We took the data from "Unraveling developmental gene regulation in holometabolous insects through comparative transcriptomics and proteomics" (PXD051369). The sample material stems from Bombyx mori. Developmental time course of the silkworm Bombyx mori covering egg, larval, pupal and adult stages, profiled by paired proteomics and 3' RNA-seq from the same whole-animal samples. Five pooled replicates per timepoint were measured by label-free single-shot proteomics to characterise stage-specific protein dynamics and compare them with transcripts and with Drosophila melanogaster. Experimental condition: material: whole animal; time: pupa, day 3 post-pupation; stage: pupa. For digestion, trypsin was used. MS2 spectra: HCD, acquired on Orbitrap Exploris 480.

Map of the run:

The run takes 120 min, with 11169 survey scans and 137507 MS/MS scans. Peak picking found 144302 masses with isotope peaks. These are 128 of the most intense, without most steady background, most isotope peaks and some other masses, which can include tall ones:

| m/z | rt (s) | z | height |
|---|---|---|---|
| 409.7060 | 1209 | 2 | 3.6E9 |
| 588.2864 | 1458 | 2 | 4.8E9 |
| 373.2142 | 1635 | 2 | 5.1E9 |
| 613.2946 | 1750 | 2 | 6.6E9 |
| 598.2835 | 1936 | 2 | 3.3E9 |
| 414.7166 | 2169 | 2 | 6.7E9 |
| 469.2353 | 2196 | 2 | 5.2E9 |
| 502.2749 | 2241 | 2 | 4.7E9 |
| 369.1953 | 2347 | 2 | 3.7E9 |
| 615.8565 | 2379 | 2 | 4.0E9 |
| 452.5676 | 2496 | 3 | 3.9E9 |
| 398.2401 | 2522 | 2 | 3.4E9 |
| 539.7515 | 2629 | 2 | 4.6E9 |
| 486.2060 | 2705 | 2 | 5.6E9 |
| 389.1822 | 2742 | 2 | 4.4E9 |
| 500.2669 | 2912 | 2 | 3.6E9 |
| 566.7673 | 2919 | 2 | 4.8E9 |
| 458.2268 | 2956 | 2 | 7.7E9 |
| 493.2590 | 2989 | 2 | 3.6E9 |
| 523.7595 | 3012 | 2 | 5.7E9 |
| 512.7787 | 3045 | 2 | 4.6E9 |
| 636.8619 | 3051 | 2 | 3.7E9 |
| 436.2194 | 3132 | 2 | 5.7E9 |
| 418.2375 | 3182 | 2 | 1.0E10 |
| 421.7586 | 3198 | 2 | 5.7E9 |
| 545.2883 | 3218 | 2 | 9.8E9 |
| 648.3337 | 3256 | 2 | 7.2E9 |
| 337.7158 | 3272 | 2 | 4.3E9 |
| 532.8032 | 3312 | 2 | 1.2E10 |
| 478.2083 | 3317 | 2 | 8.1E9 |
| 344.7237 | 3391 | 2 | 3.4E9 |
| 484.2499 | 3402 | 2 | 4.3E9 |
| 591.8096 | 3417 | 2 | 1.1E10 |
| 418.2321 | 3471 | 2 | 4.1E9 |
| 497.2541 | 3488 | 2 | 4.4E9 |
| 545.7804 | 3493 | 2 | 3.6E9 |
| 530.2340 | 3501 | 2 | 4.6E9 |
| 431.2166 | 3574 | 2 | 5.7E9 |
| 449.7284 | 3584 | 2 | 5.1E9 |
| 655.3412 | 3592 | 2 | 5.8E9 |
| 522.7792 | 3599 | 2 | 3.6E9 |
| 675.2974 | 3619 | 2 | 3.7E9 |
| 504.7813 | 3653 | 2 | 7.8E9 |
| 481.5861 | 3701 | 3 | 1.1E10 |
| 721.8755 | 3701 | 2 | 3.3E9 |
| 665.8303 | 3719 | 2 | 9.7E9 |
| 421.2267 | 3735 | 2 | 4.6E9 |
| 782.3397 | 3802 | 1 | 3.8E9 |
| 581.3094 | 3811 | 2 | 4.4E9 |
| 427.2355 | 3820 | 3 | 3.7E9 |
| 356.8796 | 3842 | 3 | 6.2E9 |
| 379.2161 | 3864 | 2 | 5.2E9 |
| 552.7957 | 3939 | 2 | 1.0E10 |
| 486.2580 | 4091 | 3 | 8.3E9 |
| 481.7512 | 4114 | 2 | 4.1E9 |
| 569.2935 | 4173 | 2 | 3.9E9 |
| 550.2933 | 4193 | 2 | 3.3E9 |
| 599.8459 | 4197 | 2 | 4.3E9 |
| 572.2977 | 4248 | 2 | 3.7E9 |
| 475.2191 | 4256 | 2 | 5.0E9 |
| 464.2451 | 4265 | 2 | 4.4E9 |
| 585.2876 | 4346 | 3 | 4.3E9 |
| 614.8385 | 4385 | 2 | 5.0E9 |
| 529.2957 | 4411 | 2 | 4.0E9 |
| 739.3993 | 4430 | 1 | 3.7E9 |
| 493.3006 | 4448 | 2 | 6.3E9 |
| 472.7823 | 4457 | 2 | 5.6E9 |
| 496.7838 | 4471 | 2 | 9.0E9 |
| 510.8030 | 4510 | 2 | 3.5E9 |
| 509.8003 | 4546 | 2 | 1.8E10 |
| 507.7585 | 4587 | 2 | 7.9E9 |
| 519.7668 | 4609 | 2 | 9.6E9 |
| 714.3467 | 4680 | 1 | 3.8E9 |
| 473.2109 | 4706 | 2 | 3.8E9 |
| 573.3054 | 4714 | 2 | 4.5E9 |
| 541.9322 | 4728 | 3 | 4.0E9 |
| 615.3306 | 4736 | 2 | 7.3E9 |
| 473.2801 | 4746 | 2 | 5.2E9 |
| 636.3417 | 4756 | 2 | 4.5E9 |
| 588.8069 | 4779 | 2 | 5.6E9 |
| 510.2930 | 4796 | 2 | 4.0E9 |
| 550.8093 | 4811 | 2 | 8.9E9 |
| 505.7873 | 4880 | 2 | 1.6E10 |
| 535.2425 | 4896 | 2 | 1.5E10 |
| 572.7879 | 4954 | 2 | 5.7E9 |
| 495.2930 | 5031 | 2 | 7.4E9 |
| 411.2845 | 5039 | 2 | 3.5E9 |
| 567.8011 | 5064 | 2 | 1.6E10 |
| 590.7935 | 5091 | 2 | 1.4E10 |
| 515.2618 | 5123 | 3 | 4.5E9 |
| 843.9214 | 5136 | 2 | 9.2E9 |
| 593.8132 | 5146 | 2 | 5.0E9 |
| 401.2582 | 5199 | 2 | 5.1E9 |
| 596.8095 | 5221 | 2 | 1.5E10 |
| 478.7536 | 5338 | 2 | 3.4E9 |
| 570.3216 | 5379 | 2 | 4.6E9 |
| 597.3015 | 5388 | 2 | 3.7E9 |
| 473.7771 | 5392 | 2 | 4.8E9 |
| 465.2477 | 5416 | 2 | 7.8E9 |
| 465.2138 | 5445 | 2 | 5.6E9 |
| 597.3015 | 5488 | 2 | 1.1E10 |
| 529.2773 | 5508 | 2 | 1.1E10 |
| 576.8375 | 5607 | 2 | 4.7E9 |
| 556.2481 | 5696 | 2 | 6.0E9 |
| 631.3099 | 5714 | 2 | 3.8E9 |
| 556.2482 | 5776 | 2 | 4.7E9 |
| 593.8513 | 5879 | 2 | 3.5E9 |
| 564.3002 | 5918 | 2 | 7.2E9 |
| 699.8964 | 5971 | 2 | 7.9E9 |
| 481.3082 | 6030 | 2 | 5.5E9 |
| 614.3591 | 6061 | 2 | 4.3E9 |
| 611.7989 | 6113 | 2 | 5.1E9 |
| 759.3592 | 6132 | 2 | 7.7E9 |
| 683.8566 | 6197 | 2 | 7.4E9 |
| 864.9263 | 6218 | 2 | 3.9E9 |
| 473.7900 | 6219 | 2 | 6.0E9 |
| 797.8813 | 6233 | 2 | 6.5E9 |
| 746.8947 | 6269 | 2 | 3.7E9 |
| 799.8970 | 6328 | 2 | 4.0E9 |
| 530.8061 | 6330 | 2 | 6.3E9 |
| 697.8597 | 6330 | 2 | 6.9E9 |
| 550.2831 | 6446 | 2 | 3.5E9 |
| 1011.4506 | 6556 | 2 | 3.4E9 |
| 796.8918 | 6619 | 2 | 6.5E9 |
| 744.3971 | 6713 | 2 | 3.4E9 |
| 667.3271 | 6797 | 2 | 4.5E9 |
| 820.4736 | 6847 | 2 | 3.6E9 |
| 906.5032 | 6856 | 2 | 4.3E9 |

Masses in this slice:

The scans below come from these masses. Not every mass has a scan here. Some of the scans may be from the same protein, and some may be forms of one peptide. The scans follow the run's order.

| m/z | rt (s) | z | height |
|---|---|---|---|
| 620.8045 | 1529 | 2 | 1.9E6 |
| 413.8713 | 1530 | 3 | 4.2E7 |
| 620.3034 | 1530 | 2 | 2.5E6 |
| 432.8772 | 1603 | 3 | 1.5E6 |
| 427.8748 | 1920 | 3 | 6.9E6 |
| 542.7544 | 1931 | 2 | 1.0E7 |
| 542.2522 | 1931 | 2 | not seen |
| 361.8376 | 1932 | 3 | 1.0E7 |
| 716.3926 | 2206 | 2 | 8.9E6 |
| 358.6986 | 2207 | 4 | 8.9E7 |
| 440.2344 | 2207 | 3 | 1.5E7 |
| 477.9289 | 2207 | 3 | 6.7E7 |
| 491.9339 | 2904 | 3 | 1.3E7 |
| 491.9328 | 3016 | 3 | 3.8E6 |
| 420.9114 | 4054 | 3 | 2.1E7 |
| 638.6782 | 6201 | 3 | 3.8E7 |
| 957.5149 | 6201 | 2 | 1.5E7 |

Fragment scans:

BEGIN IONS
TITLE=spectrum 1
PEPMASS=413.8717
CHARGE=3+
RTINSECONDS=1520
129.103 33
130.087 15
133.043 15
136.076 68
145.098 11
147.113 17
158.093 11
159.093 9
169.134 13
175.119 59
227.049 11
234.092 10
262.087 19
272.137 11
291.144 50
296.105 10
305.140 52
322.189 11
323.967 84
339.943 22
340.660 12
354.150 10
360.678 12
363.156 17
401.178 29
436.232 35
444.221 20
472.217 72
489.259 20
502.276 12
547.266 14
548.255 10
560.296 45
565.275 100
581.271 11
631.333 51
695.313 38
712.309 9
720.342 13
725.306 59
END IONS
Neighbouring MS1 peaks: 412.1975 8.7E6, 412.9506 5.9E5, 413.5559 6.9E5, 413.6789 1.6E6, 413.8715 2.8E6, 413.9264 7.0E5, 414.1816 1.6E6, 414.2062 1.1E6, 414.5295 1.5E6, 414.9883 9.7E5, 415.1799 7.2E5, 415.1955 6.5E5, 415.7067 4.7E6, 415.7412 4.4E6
Suggested sequence: RDEAHAAWQR
Confidence in the match: confident, 99%
Source protein: Spectrin alpha chain (A0A8R2C711)
Peak annotations: 175.119 (y1 +R), 489.259 (y3 +WQ), 560.296 (y4 +A), 631.333 (y5 +A), 272.137 (b2 +RD), 401.178 (b3 +E), 472.217 (b4 +A), 305.140 (b5 2+ +H), 340.660 (b6 2+ +A), 158.093 (y1-NH3), 444.221 (a4), 159.093 (Imm-W)

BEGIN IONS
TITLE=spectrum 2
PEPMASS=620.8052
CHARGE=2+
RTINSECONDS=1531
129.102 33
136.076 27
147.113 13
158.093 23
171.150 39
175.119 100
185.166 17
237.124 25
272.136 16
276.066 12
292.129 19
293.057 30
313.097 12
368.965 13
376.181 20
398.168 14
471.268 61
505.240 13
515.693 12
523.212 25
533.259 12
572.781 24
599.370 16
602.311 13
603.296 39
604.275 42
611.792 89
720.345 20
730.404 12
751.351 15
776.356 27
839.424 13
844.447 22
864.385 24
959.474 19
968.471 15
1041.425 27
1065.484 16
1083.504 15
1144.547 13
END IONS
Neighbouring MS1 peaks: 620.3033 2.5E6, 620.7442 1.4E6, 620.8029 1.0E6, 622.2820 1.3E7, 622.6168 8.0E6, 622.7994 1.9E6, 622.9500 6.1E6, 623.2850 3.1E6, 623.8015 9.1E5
Suggested sequence: RDEAHAAWQR isolated at M+1
Confidence in the match: confident, 99%
Source protein: Spectrin alpha chain (A0A8R2C711)
Peak annotations: 175.119 (y1 +R), 839.424 (y7), 968.471 (y8 +E), 1083.504 (y9 +D), 272.136 (b2 +RD), 751.351 (b7), 376.181 (b7 2+), 1065.484 (b9 +WQ), 158.093 (y1-NH3), 611.792 (prec-NH3 2+)

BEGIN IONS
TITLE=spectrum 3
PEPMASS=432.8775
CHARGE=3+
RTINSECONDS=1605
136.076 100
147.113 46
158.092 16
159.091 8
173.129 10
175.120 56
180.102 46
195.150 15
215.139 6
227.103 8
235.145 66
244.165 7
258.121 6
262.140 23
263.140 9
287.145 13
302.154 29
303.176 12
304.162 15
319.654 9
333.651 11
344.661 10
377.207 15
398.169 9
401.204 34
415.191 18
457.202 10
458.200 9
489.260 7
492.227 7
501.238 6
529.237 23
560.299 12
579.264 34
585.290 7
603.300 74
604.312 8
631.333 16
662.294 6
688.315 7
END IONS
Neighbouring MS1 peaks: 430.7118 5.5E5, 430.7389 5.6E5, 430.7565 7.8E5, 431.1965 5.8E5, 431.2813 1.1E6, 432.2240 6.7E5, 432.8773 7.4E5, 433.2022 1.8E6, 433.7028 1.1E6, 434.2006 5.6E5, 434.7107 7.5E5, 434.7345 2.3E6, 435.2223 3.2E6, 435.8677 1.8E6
Suggested sequence: (+57.02)-RDEAHAAWQR
Confidence in the match: unlikely, 25%
Could also be: RDE(+57.02)AHAAWQR (unlikely, 25%); RD(+57.02)EAHAAWQR (unlikely, 20%); other (unlikely, 30%)
Source protein: Spectrin alpha chain (A0A8R2C711), if the peptide is right
Peak annotations (best match): 175.120 (y1 +R), 303.176 (y2 +Q), 489.260 (y3 +W), 560.299 (y4 +A), 631.333 (y5 +A), 458.200 (b3 +(+57.02)-RDE), 529.237 (b4 +A), 333.651 (b5 2+ +H), 158.092 (y1-NH3), 159.091 (Imm-W)

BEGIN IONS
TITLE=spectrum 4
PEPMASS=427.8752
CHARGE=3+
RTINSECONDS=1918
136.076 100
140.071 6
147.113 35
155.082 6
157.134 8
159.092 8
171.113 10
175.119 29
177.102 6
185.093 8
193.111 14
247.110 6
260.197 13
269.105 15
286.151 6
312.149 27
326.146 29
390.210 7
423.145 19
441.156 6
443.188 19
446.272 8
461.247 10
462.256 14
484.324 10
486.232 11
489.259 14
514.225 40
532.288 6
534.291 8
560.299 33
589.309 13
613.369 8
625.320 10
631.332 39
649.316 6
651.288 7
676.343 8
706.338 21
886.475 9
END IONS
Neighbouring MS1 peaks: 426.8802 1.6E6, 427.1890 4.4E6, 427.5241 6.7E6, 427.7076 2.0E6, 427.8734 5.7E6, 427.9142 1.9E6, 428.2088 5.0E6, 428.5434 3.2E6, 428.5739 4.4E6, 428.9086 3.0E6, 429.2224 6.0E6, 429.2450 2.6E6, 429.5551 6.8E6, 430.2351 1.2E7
Relative to scan 1, the neutral mass is about 42.01 Da heavier. Shared peaks include that scan's y1, y3, y4 and y5. Moved by the same mass, divided by the ion's charge: that scan's b3 to 443.188, b4 to 514.225, b5 2+ to 326.146.
Suggested sequence: (+42.01)-RDEAHAAWQR
Confidence in the match: likely, 80%
Could also be: other (unlikely, 20%)
Source protein: Spectrin alpha chain (A0A8R2C711), if the peptide is right
Peak annotations: 175.119 (y1 +R), 489.259 (y3 +WQ), 560.299 (y4 +A), 631.332 (y5 +A), 443.188 (b3 +(+42.01)-RDE), 514.225 (b4 +A), 651.288 (b5 +H), 326.146 (b5 2+), 286.151 (a2), 486.232 (a4), 159.092 (Imm-W)

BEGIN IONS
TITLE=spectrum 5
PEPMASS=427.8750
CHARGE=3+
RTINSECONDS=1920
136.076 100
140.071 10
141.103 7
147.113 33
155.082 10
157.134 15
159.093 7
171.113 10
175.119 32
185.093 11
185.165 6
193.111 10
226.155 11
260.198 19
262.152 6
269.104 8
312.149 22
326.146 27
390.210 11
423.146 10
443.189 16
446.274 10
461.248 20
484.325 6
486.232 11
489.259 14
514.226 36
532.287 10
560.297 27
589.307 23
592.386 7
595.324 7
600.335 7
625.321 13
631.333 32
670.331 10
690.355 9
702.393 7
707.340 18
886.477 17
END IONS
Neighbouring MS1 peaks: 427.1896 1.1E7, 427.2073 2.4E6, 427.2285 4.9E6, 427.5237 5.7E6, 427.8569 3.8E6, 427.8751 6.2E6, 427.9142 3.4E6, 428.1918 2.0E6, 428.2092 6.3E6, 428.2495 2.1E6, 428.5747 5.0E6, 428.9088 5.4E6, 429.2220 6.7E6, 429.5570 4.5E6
Relative to scan 1, the neutral mass is about 42.01 Da heavier. Recurring here: that scan's y1, y3, y4 and y5. Moved by the same mass, divided by the ion's charge: scan 1's b3 to 443.189, b4 to 514.226, b5 2+ to 326.146.
Suggested sequence: (+42.01)-RDEAHAAWQR
Confidence in the match: probable, 85%
Could also be: other (unlikely, 15%)
Source protein: Spectrin alpha chain (A0A8R2C711)
Peak annotations: 175.119 (y1 +R), 489.259 (y3 +WQ), 560.297 (y4 +A), 631.333 (y5 +A), 443.189 (b3 +(+42.01)-RDE), 514.226 (b4 +A), 326.146 (b5 2+ +H), 486.232 (a4), 159.093 (Imm-W)

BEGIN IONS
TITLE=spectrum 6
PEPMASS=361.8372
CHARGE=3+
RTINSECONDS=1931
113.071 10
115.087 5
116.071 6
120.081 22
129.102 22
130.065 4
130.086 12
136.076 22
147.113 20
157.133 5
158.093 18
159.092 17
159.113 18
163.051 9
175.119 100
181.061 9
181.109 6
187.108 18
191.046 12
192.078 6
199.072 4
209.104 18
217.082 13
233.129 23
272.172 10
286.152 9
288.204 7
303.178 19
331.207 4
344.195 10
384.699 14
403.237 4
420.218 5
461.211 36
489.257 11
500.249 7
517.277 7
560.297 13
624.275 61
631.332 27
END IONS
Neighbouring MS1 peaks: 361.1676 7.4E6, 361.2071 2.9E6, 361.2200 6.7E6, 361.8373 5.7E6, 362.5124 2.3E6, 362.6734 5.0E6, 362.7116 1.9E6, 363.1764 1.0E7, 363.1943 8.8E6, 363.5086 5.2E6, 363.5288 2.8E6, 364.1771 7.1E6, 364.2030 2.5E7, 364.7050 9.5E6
Relative to scan 1, the neutral mass is about 156.10 Da lighter. Recurring here: scan 1's y1, y3, y4 and y5.
Suggested sequence: DEAHAAWQR
Confidence in the match: confident, 99%
Source protein: Spectrin alpha chain (A0A8R2C711)
Peak annotations: 175.119 (y1 +R), 303.178 (y2 +Q), 489.257 (y3 +W), 560.297 (y4 +A), 631.332 (y5 +A), 384.699 (y6 2+ +H), 420.218 (y7 2+ +A), 158.093 (y1-NH3), 286.152 (y2-NH3), 217.082 (a2), 159.092 (Imm-W)

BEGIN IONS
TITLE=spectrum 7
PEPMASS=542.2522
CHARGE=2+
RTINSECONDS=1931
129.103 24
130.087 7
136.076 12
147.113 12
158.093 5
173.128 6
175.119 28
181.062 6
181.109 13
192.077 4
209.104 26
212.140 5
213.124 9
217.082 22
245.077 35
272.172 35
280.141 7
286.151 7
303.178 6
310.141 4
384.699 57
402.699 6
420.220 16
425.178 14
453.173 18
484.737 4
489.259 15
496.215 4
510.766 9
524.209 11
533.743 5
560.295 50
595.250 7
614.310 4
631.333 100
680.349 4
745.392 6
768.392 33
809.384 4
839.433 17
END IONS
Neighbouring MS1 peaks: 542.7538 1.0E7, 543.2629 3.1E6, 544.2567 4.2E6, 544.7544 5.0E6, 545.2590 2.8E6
Same neutral mass as scan 6, in a different charge state and at about the same time. The peaks in common include scan 6's y1, y2, y3, y4, y5, y6 2+ and y7 2+.
Suggested sequence: DEAHAAWQR
Confidence in the match: confident, 99%
Source protein: Spectrin alpha chain (A0A8R2C711)
Peak annotations: 175.119 (y1 +R), 303.178 (y2 +Q), 489.259 (y3 +W), 560.295 (y4 +A), 631.333 (y5 +A), 768.392 (y6 +H), 384.699 (y6 2+), 839.433 (y7 +A), 420.220 (y7 2+), 484.737 (y8 2+ +E), 245.077 (b2 +DE), 453.173 (b4 +AH), 524.209 (b5 +A), 595.250 (b6 +A), 158.093 (y1-NH3), 286.151 (y2-NH3), 614.310 (y5-NH3), 217.082 (a2), 425.178 (a4), 496.215 (a5), 533.743 (prec-NH3 2+), 181.109 (internal AH-CO), 209.104 (internal AH), 280.141 (internal AHA)

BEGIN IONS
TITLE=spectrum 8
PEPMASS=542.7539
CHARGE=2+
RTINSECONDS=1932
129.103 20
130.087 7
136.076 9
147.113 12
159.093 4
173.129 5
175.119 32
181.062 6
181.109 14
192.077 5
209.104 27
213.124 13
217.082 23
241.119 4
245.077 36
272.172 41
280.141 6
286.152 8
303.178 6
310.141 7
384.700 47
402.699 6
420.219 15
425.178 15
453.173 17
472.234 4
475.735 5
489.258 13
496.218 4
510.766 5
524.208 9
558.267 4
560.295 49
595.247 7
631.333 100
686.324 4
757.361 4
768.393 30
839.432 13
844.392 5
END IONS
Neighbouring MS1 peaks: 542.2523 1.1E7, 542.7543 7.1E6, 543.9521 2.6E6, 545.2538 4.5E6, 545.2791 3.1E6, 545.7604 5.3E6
Suggested sequence: DEAHAAWQR isolated at M+1
Confidence in the match: confident, 99%
Source protein: Spectrin alpha chain (A0A8R2C711)
Peak annotations: 175.119 (y1 +R), 303.178 (y2 +Q), 489.258 (y3 +W), 560.295 (y4 +A), 631.333 (y5 +A), 768.393 (y6 +H), 384.700 (y6 2+), 839.432 (y7 +A), 420.219 (y7 2+), 245.077 (b2 +DE), 453.173 (b4 +AH), 524.208 (b5 +A), 595.247 (b6 +A), 286.152 (y2-NH3), 472.234 (y3-NH3), 475.735 (y8-H2O 2+), 217.082 (a2), 425.178 (a4), 496.218 (a5), 181.109 (internal AH-CO), 209.104 (internal AH), 280.141 (internal AHA), 159.093 (Imm-W)

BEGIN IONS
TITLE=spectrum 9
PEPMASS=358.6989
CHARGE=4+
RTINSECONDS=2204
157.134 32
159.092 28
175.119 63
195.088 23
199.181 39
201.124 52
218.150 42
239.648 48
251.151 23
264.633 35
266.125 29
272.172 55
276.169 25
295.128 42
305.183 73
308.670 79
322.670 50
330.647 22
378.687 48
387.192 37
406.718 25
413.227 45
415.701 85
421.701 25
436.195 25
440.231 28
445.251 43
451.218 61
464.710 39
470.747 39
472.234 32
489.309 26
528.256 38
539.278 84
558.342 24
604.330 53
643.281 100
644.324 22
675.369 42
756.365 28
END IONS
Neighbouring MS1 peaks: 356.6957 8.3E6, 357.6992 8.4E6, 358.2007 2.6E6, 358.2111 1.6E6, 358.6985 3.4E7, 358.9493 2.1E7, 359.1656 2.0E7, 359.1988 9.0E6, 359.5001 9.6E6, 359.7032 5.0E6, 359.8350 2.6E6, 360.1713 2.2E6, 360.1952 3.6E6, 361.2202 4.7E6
Suggested sequence: LGAIHGAHADAISAK
Confidence in the match: confident, 99%
Source protein: Spectrin alpha chain (A0A8R2C711)
Peak annotations: 218.150 (y2 +AK), 305.183 (y3 +S), 489.309 (y5 +AI), 604.330 (y6 +D), 675.369 (y7 +A), 406.718 (y8 2+ +H), 470.747 (y10 2+ +GA), 539.278 (y11 2+ +H), 440.231 (y14 3+ +GAI), 201.124 (y2-NH3), 266.125 (internal HGA), 387.192 (internal DAIS)
Probably co-isolated: FGDLDDHTR, charge 3, m/z 359.16; its peaks: 175.119 (y1), 276.169 (y2), 413.227 (y3), 528.256 (y4), 643.281 (y5), 756.365 (y6)

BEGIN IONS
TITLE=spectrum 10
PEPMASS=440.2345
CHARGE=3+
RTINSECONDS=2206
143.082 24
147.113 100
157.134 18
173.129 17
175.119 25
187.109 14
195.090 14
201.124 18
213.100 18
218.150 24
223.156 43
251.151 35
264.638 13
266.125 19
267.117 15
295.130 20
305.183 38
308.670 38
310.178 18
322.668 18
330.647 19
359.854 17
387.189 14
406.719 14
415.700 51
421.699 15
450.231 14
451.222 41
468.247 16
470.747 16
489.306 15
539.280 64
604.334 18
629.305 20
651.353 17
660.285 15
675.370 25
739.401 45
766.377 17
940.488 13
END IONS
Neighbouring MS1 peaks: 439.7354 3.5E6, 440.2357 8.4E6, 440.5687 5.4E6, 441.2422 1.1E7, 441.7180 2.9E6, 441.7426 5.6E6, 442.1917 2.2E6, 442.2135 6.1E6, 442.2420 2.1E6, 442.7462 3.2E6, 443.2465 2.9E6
Compared with scan 9, this peptide measures about 113.08 Da lighter. The two peak together, so the shorter may have broken off the longer in the ion source. Recurring here: scan 9's y2, y3, y5, y6, y7, y8 2+, y10 2+ and y11 2+.
Suggested sequence: GAIHGAHADAISAK
Confidence in the match: confident, 99%
Source protein: Spectrin alpha chain (A0A8R2C711)
Peak annotations: 147.113 (y1 +K), 218.150 (y2 +A), 305.183 (y3 +S), 489.306 (y5 +AI), 604.334 (y6 +D), 675.370 (y7 +A), 406.719 (y8 2+ +H), 940.488 (y10 +GA), 470.747 (y10 2+), 539.280 (y11 2+ +H), 359.854 (y11 3+), 322.668 (b7 2+), 415.700 (b9 2+ +AD), 451.222 (b10 2+ +A), 201.124 (y2-NH3), 195.090 (internal HG), 223.156 (internal IH-CO), 251.151 (internal IH), 266.125 (internal HGA), 387.189 (internal DAIS)

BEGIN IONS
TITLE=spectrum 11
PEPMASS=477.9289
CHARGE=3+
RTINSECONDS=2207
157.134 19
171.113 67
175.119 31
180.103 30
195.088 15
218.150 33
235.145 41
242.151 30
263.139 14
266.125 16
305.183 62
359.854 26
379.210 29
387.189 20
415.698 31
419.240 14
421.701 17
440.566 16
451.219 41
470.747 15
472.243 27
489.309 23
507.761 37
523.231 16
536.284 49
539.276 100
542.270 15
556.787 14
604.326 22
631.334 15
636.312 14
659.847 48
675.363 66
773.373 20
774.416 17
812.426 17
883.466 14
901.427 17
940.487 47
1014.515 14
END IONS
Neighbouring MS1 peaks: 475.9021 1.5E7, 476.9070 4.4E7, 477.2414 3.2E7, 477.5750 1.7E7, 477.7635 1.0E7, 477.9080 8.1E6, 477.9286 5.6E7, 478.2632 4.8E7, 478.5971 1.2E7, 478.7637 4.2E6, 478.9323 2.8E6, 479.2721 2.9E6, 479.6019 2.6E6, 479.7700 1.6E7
The same neutral mass as scan 9, at another charge and at about the same time. Recurring here: scan 9's y2, y3, y5, y6, y7, y10 2+ and y11 2+.
Suggested sequence: LGAIHGAHADAISAK
Confidence in the match: confident, 99%
Source protein: Spectrin alpha chain (A0A8R2C711)
Peak annotations: 218.150 (y2 +AK), 305.183 (y3 +S), 489.309 (y5 +AI), 604.326 (y6 +D), 675.363 (y7 +A), 812.426 (y8 +H), 883.466 (y9 +A), 940.487 (y10 +G), 470.747 (y10 2+), 539.276 (y11 2+ +H), 631.334 (y13 2+ +AI), 659.847 (y14 2+ +G), 171.113 (b2 +LG), 242.151 (b3 +A), 379.210 (b8 2+), 472.243 (b10 2+ +AD), 1014.515 (b11 +A), 507.761 (b11 2+), 195.088 (internal HG), 266.125 (internal HGA), 387.189 (internal DAIS)

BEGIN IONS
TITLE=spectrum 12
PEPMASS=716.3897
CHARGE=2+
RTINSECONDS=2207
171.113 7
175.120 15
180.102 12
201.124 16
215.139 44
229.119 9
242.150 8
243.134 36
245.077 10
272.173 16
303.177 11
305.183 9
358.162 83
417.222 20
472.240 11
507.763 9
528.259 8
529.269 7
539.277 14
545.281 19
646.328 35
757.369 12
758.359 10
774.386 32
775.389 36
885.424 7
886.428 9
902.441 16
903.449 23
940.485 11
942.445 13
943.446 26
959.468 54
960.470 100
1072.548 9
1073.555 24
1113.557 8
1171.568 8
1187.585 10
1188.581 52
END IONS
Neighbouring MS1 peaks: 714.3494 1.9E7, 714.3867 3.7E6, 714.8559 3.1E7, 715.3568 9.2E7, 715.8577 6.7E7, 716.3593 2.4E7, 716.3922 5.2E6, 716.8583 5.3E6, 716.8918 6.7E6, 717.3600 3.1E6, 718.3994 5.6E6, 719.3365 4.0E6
Same neutral mass as scan 11, in a different charge state and at about the same time. Recurring here: that scan's b2, b3, b10 2+, b11 2+, y3, y10 and y11 2+.
Suggested sequence: LGAIHGAHADAISAK
Confidence in the match: probable, 90%
Source protein: Spectrin alpha chain (A0A8R2C711)
Peak annotations: 305.183 (y3 +SAK), 940.485 (y10), 539.277 (y11 2+ +H), 171.113 (b2 +LG), 242.150 (b3 +A), 472.240 (b10 2+), 507.763 (b11 2+ +A), 201.124 (y2-NH3)
Probably co-isolated: LEDLGQQTQNQR, charge 2, m/z 715.35; its peaks: 175.120 (y1), 243.134 (b2), 303.177 (y2), 358.162 (b3), 417.222 (y3), 545.281 (y4), 646.328 (y5), 774.386 (y6), 902.441 (y7), 959.468 (y8), 1072.548 (y9), 1187.585 (y10)

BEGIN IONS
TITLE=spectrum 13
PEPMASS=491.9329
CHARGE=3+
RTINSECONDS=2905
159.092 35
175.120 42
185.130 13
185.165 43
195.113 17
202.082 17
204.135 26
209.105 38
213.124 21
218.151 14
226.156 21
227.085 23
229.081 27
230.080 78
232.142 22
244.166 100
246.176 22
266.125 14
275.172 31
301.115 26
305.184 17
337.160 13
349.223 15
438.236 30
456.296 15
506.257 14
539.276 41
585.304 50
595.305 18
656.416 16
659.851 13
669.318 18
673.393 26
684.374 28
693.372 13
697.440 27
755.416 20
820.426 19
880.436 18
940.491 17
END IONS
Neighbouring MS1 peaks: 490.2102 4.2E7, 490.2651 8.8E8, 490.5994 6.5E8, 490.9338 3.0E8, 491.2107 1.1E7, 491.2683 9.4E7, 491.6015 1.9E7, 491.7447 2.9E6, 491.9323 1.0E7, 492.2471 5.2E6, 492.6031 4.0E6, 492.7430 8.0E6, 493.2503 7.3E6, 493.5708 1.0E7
Suggested sequence: (+42.01)-LGAIHGAHADAISAK
Confidence in the match: unlikely, 35%
Could also be: other (likely, 65%)
Source protein: Spectrin alpha chain (A0A8R2C711), if the peptide is right
Peak annotations: 218.151 (y2 +AK), 305.184 (y3 +S), 940.491 (y10), 539.276 (y11 2+ +H), 659.851 (y14 2+ +GAI), 213.124 (b2 +(+42.01)-LG), 585.304 (b12 2+), 195.113 (b2-H2O), 185.130 (a2)

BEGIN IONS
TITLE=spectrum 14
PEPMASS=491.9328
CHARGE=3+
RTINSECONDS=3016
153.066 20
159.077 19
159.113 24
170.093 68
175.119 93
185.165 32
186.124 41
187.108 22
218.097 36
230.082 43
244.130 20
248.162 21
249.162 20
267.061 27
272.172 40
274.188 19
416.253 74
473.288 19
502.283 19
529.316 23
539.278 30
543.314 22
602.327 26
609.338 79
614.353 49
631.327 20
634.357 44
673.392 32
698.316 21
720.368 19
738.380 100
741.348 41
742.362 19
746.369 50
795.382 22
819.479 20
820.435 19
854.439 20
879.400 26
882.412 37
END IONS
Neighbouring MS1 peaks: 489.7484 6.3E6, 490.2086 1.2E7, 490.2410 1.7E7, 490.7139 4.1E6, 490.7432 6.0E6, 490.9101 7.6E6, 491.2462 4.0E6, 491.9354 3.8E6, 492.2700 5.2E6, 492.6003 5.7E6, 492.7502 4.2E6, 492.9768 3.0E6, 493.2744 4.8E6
Suggested sequence: no confident match

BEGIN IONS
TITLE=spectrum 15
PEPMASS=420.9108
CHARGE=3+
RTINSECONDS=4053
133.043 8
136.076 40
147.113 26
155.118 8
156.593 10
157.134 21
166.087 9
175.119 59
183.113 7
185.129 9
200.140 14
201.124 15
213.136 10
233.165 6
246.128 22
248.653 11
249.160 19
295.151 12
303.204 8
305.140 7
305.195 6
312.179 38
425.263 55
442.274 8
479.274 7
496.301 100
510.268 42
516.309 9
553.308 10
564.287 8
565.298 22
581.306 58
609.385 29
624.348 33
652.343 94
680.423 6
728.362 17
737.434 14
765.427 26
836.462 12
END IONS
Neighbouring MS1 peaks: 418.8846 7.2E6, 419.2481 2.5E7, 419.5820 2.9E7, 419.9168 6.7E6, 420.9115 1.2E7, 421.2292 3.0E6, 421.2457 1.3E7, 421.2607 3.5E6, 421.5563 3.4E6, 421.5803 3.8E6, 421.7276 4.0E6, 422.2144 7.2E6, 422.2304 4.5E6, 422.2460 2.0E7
Suggested sequence: (-17.03)-QRLEAALALHR
Confidence in the match: confident, 99%
Source protein: Spectrin alpha chain (A0A8R2C711)
Peak annotations: 175.119 (y1 +R), 312.179 (y2 +H), 156.593 (y2 2+), 425.263 (y3 +L), 213.136 (y3 2+), 496.301 (y4 +A), 248.653 (y4 2+), 609.385 (y5 +L), 305.195 (y5 2+), 680.423 (y6 +A), 510.268 (b4), 581.306 (b5 +A), 652.343 (b6 +A), 765.427 (b7 +L), 836.462 (b8 +A), 295.151 (y2-NH3), 479.274 (y4-NH3), 553.308 (a5), 624.348 (a6), 737.434 (a7), 157.134 (internal AL-CO), 185.129 (internal AL)

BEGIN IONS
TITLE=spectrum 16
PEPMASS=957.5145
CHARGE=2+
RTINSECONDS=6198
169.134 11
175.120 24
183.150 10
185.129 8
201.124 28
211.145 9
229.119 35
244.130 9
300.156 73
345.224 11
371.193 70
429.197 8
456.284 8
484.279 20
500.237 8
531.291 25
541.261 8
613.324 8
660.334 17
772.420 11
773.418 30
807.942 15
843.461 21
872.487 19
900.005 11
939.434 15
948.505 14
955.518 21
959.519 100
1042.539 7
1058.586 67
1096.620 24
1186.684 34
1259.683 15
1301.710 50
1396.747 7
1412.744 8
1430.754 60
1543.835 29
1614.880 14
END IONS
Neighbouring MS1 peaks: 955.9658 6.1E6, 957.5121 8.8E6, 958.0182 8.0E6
Suggested sequence: DLAALEDKVSVLEGEAVR
Confidence in the match: confident, 99%
Source protein: Spectrin alpha chain (A0A8R2C711)
Peak annotations: 175.120 (y1 +R), 345.224 (y3 +AV), 531.291 (y5 +GE), 660.334 (y6 +E), 773.418 (y7 +L), 872.487 (y8 +V), 959.519 (y9 +S), 1058.586 (y10 +V), 1186.684 (y11 +K), 1301.710 (y12 +D), 1430.754 (y13 +E), 1543.835 (y14 +L), 772.420 (y14 2+), 1614.880 (y15 +A), 807.942 (y15 2+), 843.461 (y16 2+ +A), 900.005 (y17 2+ +L), 229.119 (b2 +DL), 300.156 (b3 +A), 371.193 (b4 +A), 484.279 (b5 +L), 613.324 (b6 +E), 955.518 (b9 +DKV), 1042.539 (b10 +S), 1412.744 (y13-H2O), 201.124 (a2), 456.284 (a5), 948.505 (prec-H2O 2+), 185.129 (internal LA), 244.130 (internal DK), 429.197 (internal ALED)

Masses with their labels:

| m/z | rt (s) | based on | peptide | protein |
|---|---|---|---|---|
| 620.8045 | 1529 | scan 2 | RDEAHAAWQR isolated at M+1 | Spectrin alpha chain (A0A8R2C711) |
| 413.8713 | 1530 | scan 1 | RDEAHAAWQR | Spectrin alpha chain (A0A8R2C711) |
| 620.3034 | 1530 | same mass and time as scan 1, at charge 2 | RDEAHAAWQR | Spectrin alpha chain (A0A8R2C711) |
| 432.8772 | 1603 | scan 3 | (+57.02)-RDEAHAAWQR (only a guess) | Spectrin alpha chain (A0A8R2C711), if the peptide is right |
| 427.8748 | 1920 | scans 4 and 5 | (+42.01)-RDEAHAAWQR | Spectrin alpha chain (A0A8R2C711) |
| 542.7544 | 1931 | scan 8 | DEAHAAWQR isolated at M+1 | Spectrin alpha chain (A0A8R2C711) |
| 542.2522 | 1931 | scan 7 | DEAHAAWQR | Spectrin alpha chain (A0A8R2C711) |
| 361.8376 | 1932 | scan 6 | DEAHAAWQR | Spectrin alpha chain (A0A8R2C711) |
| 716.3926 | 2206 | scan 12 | LGAIHGAHADAISAK | Spectrin alpha chain (A0A8R2C711) |
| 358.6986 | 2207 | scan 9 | LGAIHGAHADAISAK | Spectrin alpha chain (A0A8R2C711) |
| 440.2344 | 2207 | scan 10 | GAIHGAHADAISAK | Spectrin alpha chain (A0A8R2C711) |
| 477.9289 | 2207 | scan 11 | LGAIHGAHADAISAK | Spectrin alpha chain (A0A8R2C711) |
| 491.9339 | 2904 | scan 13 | (+42.01)-LGAIHGAHADAISAK (only a guess) | Spectrin alpha chain (A0A8R2C711), if the peptide is right |
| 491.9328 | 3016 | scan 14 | no label | - |
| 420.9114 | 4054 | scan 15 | (-17.03)-QRLEAALALHR | Spectrin alpha chain (A0A8R2C711) |
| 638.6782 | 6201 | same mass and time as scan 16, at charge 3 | DLAALEDKVSVLEGEAVR | Spectrin alpha chain (A0A8R2C711) |
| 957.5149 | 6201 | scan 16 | DLAALEDKVSVLEGEAVR | Spectrin alpha chain (A0A8R2C711) |

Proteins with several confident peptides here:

- Scans 1, 2, 5, 6, 7, 8, 9, 10, 11, 12, 15 and 16: 6 peptides of Spectrin alpha chain (A0A8R2C711). These scans cover residues 307-349 and 359-369 of its 2444 residues. Scans 3, 4 and 13 may belong here too.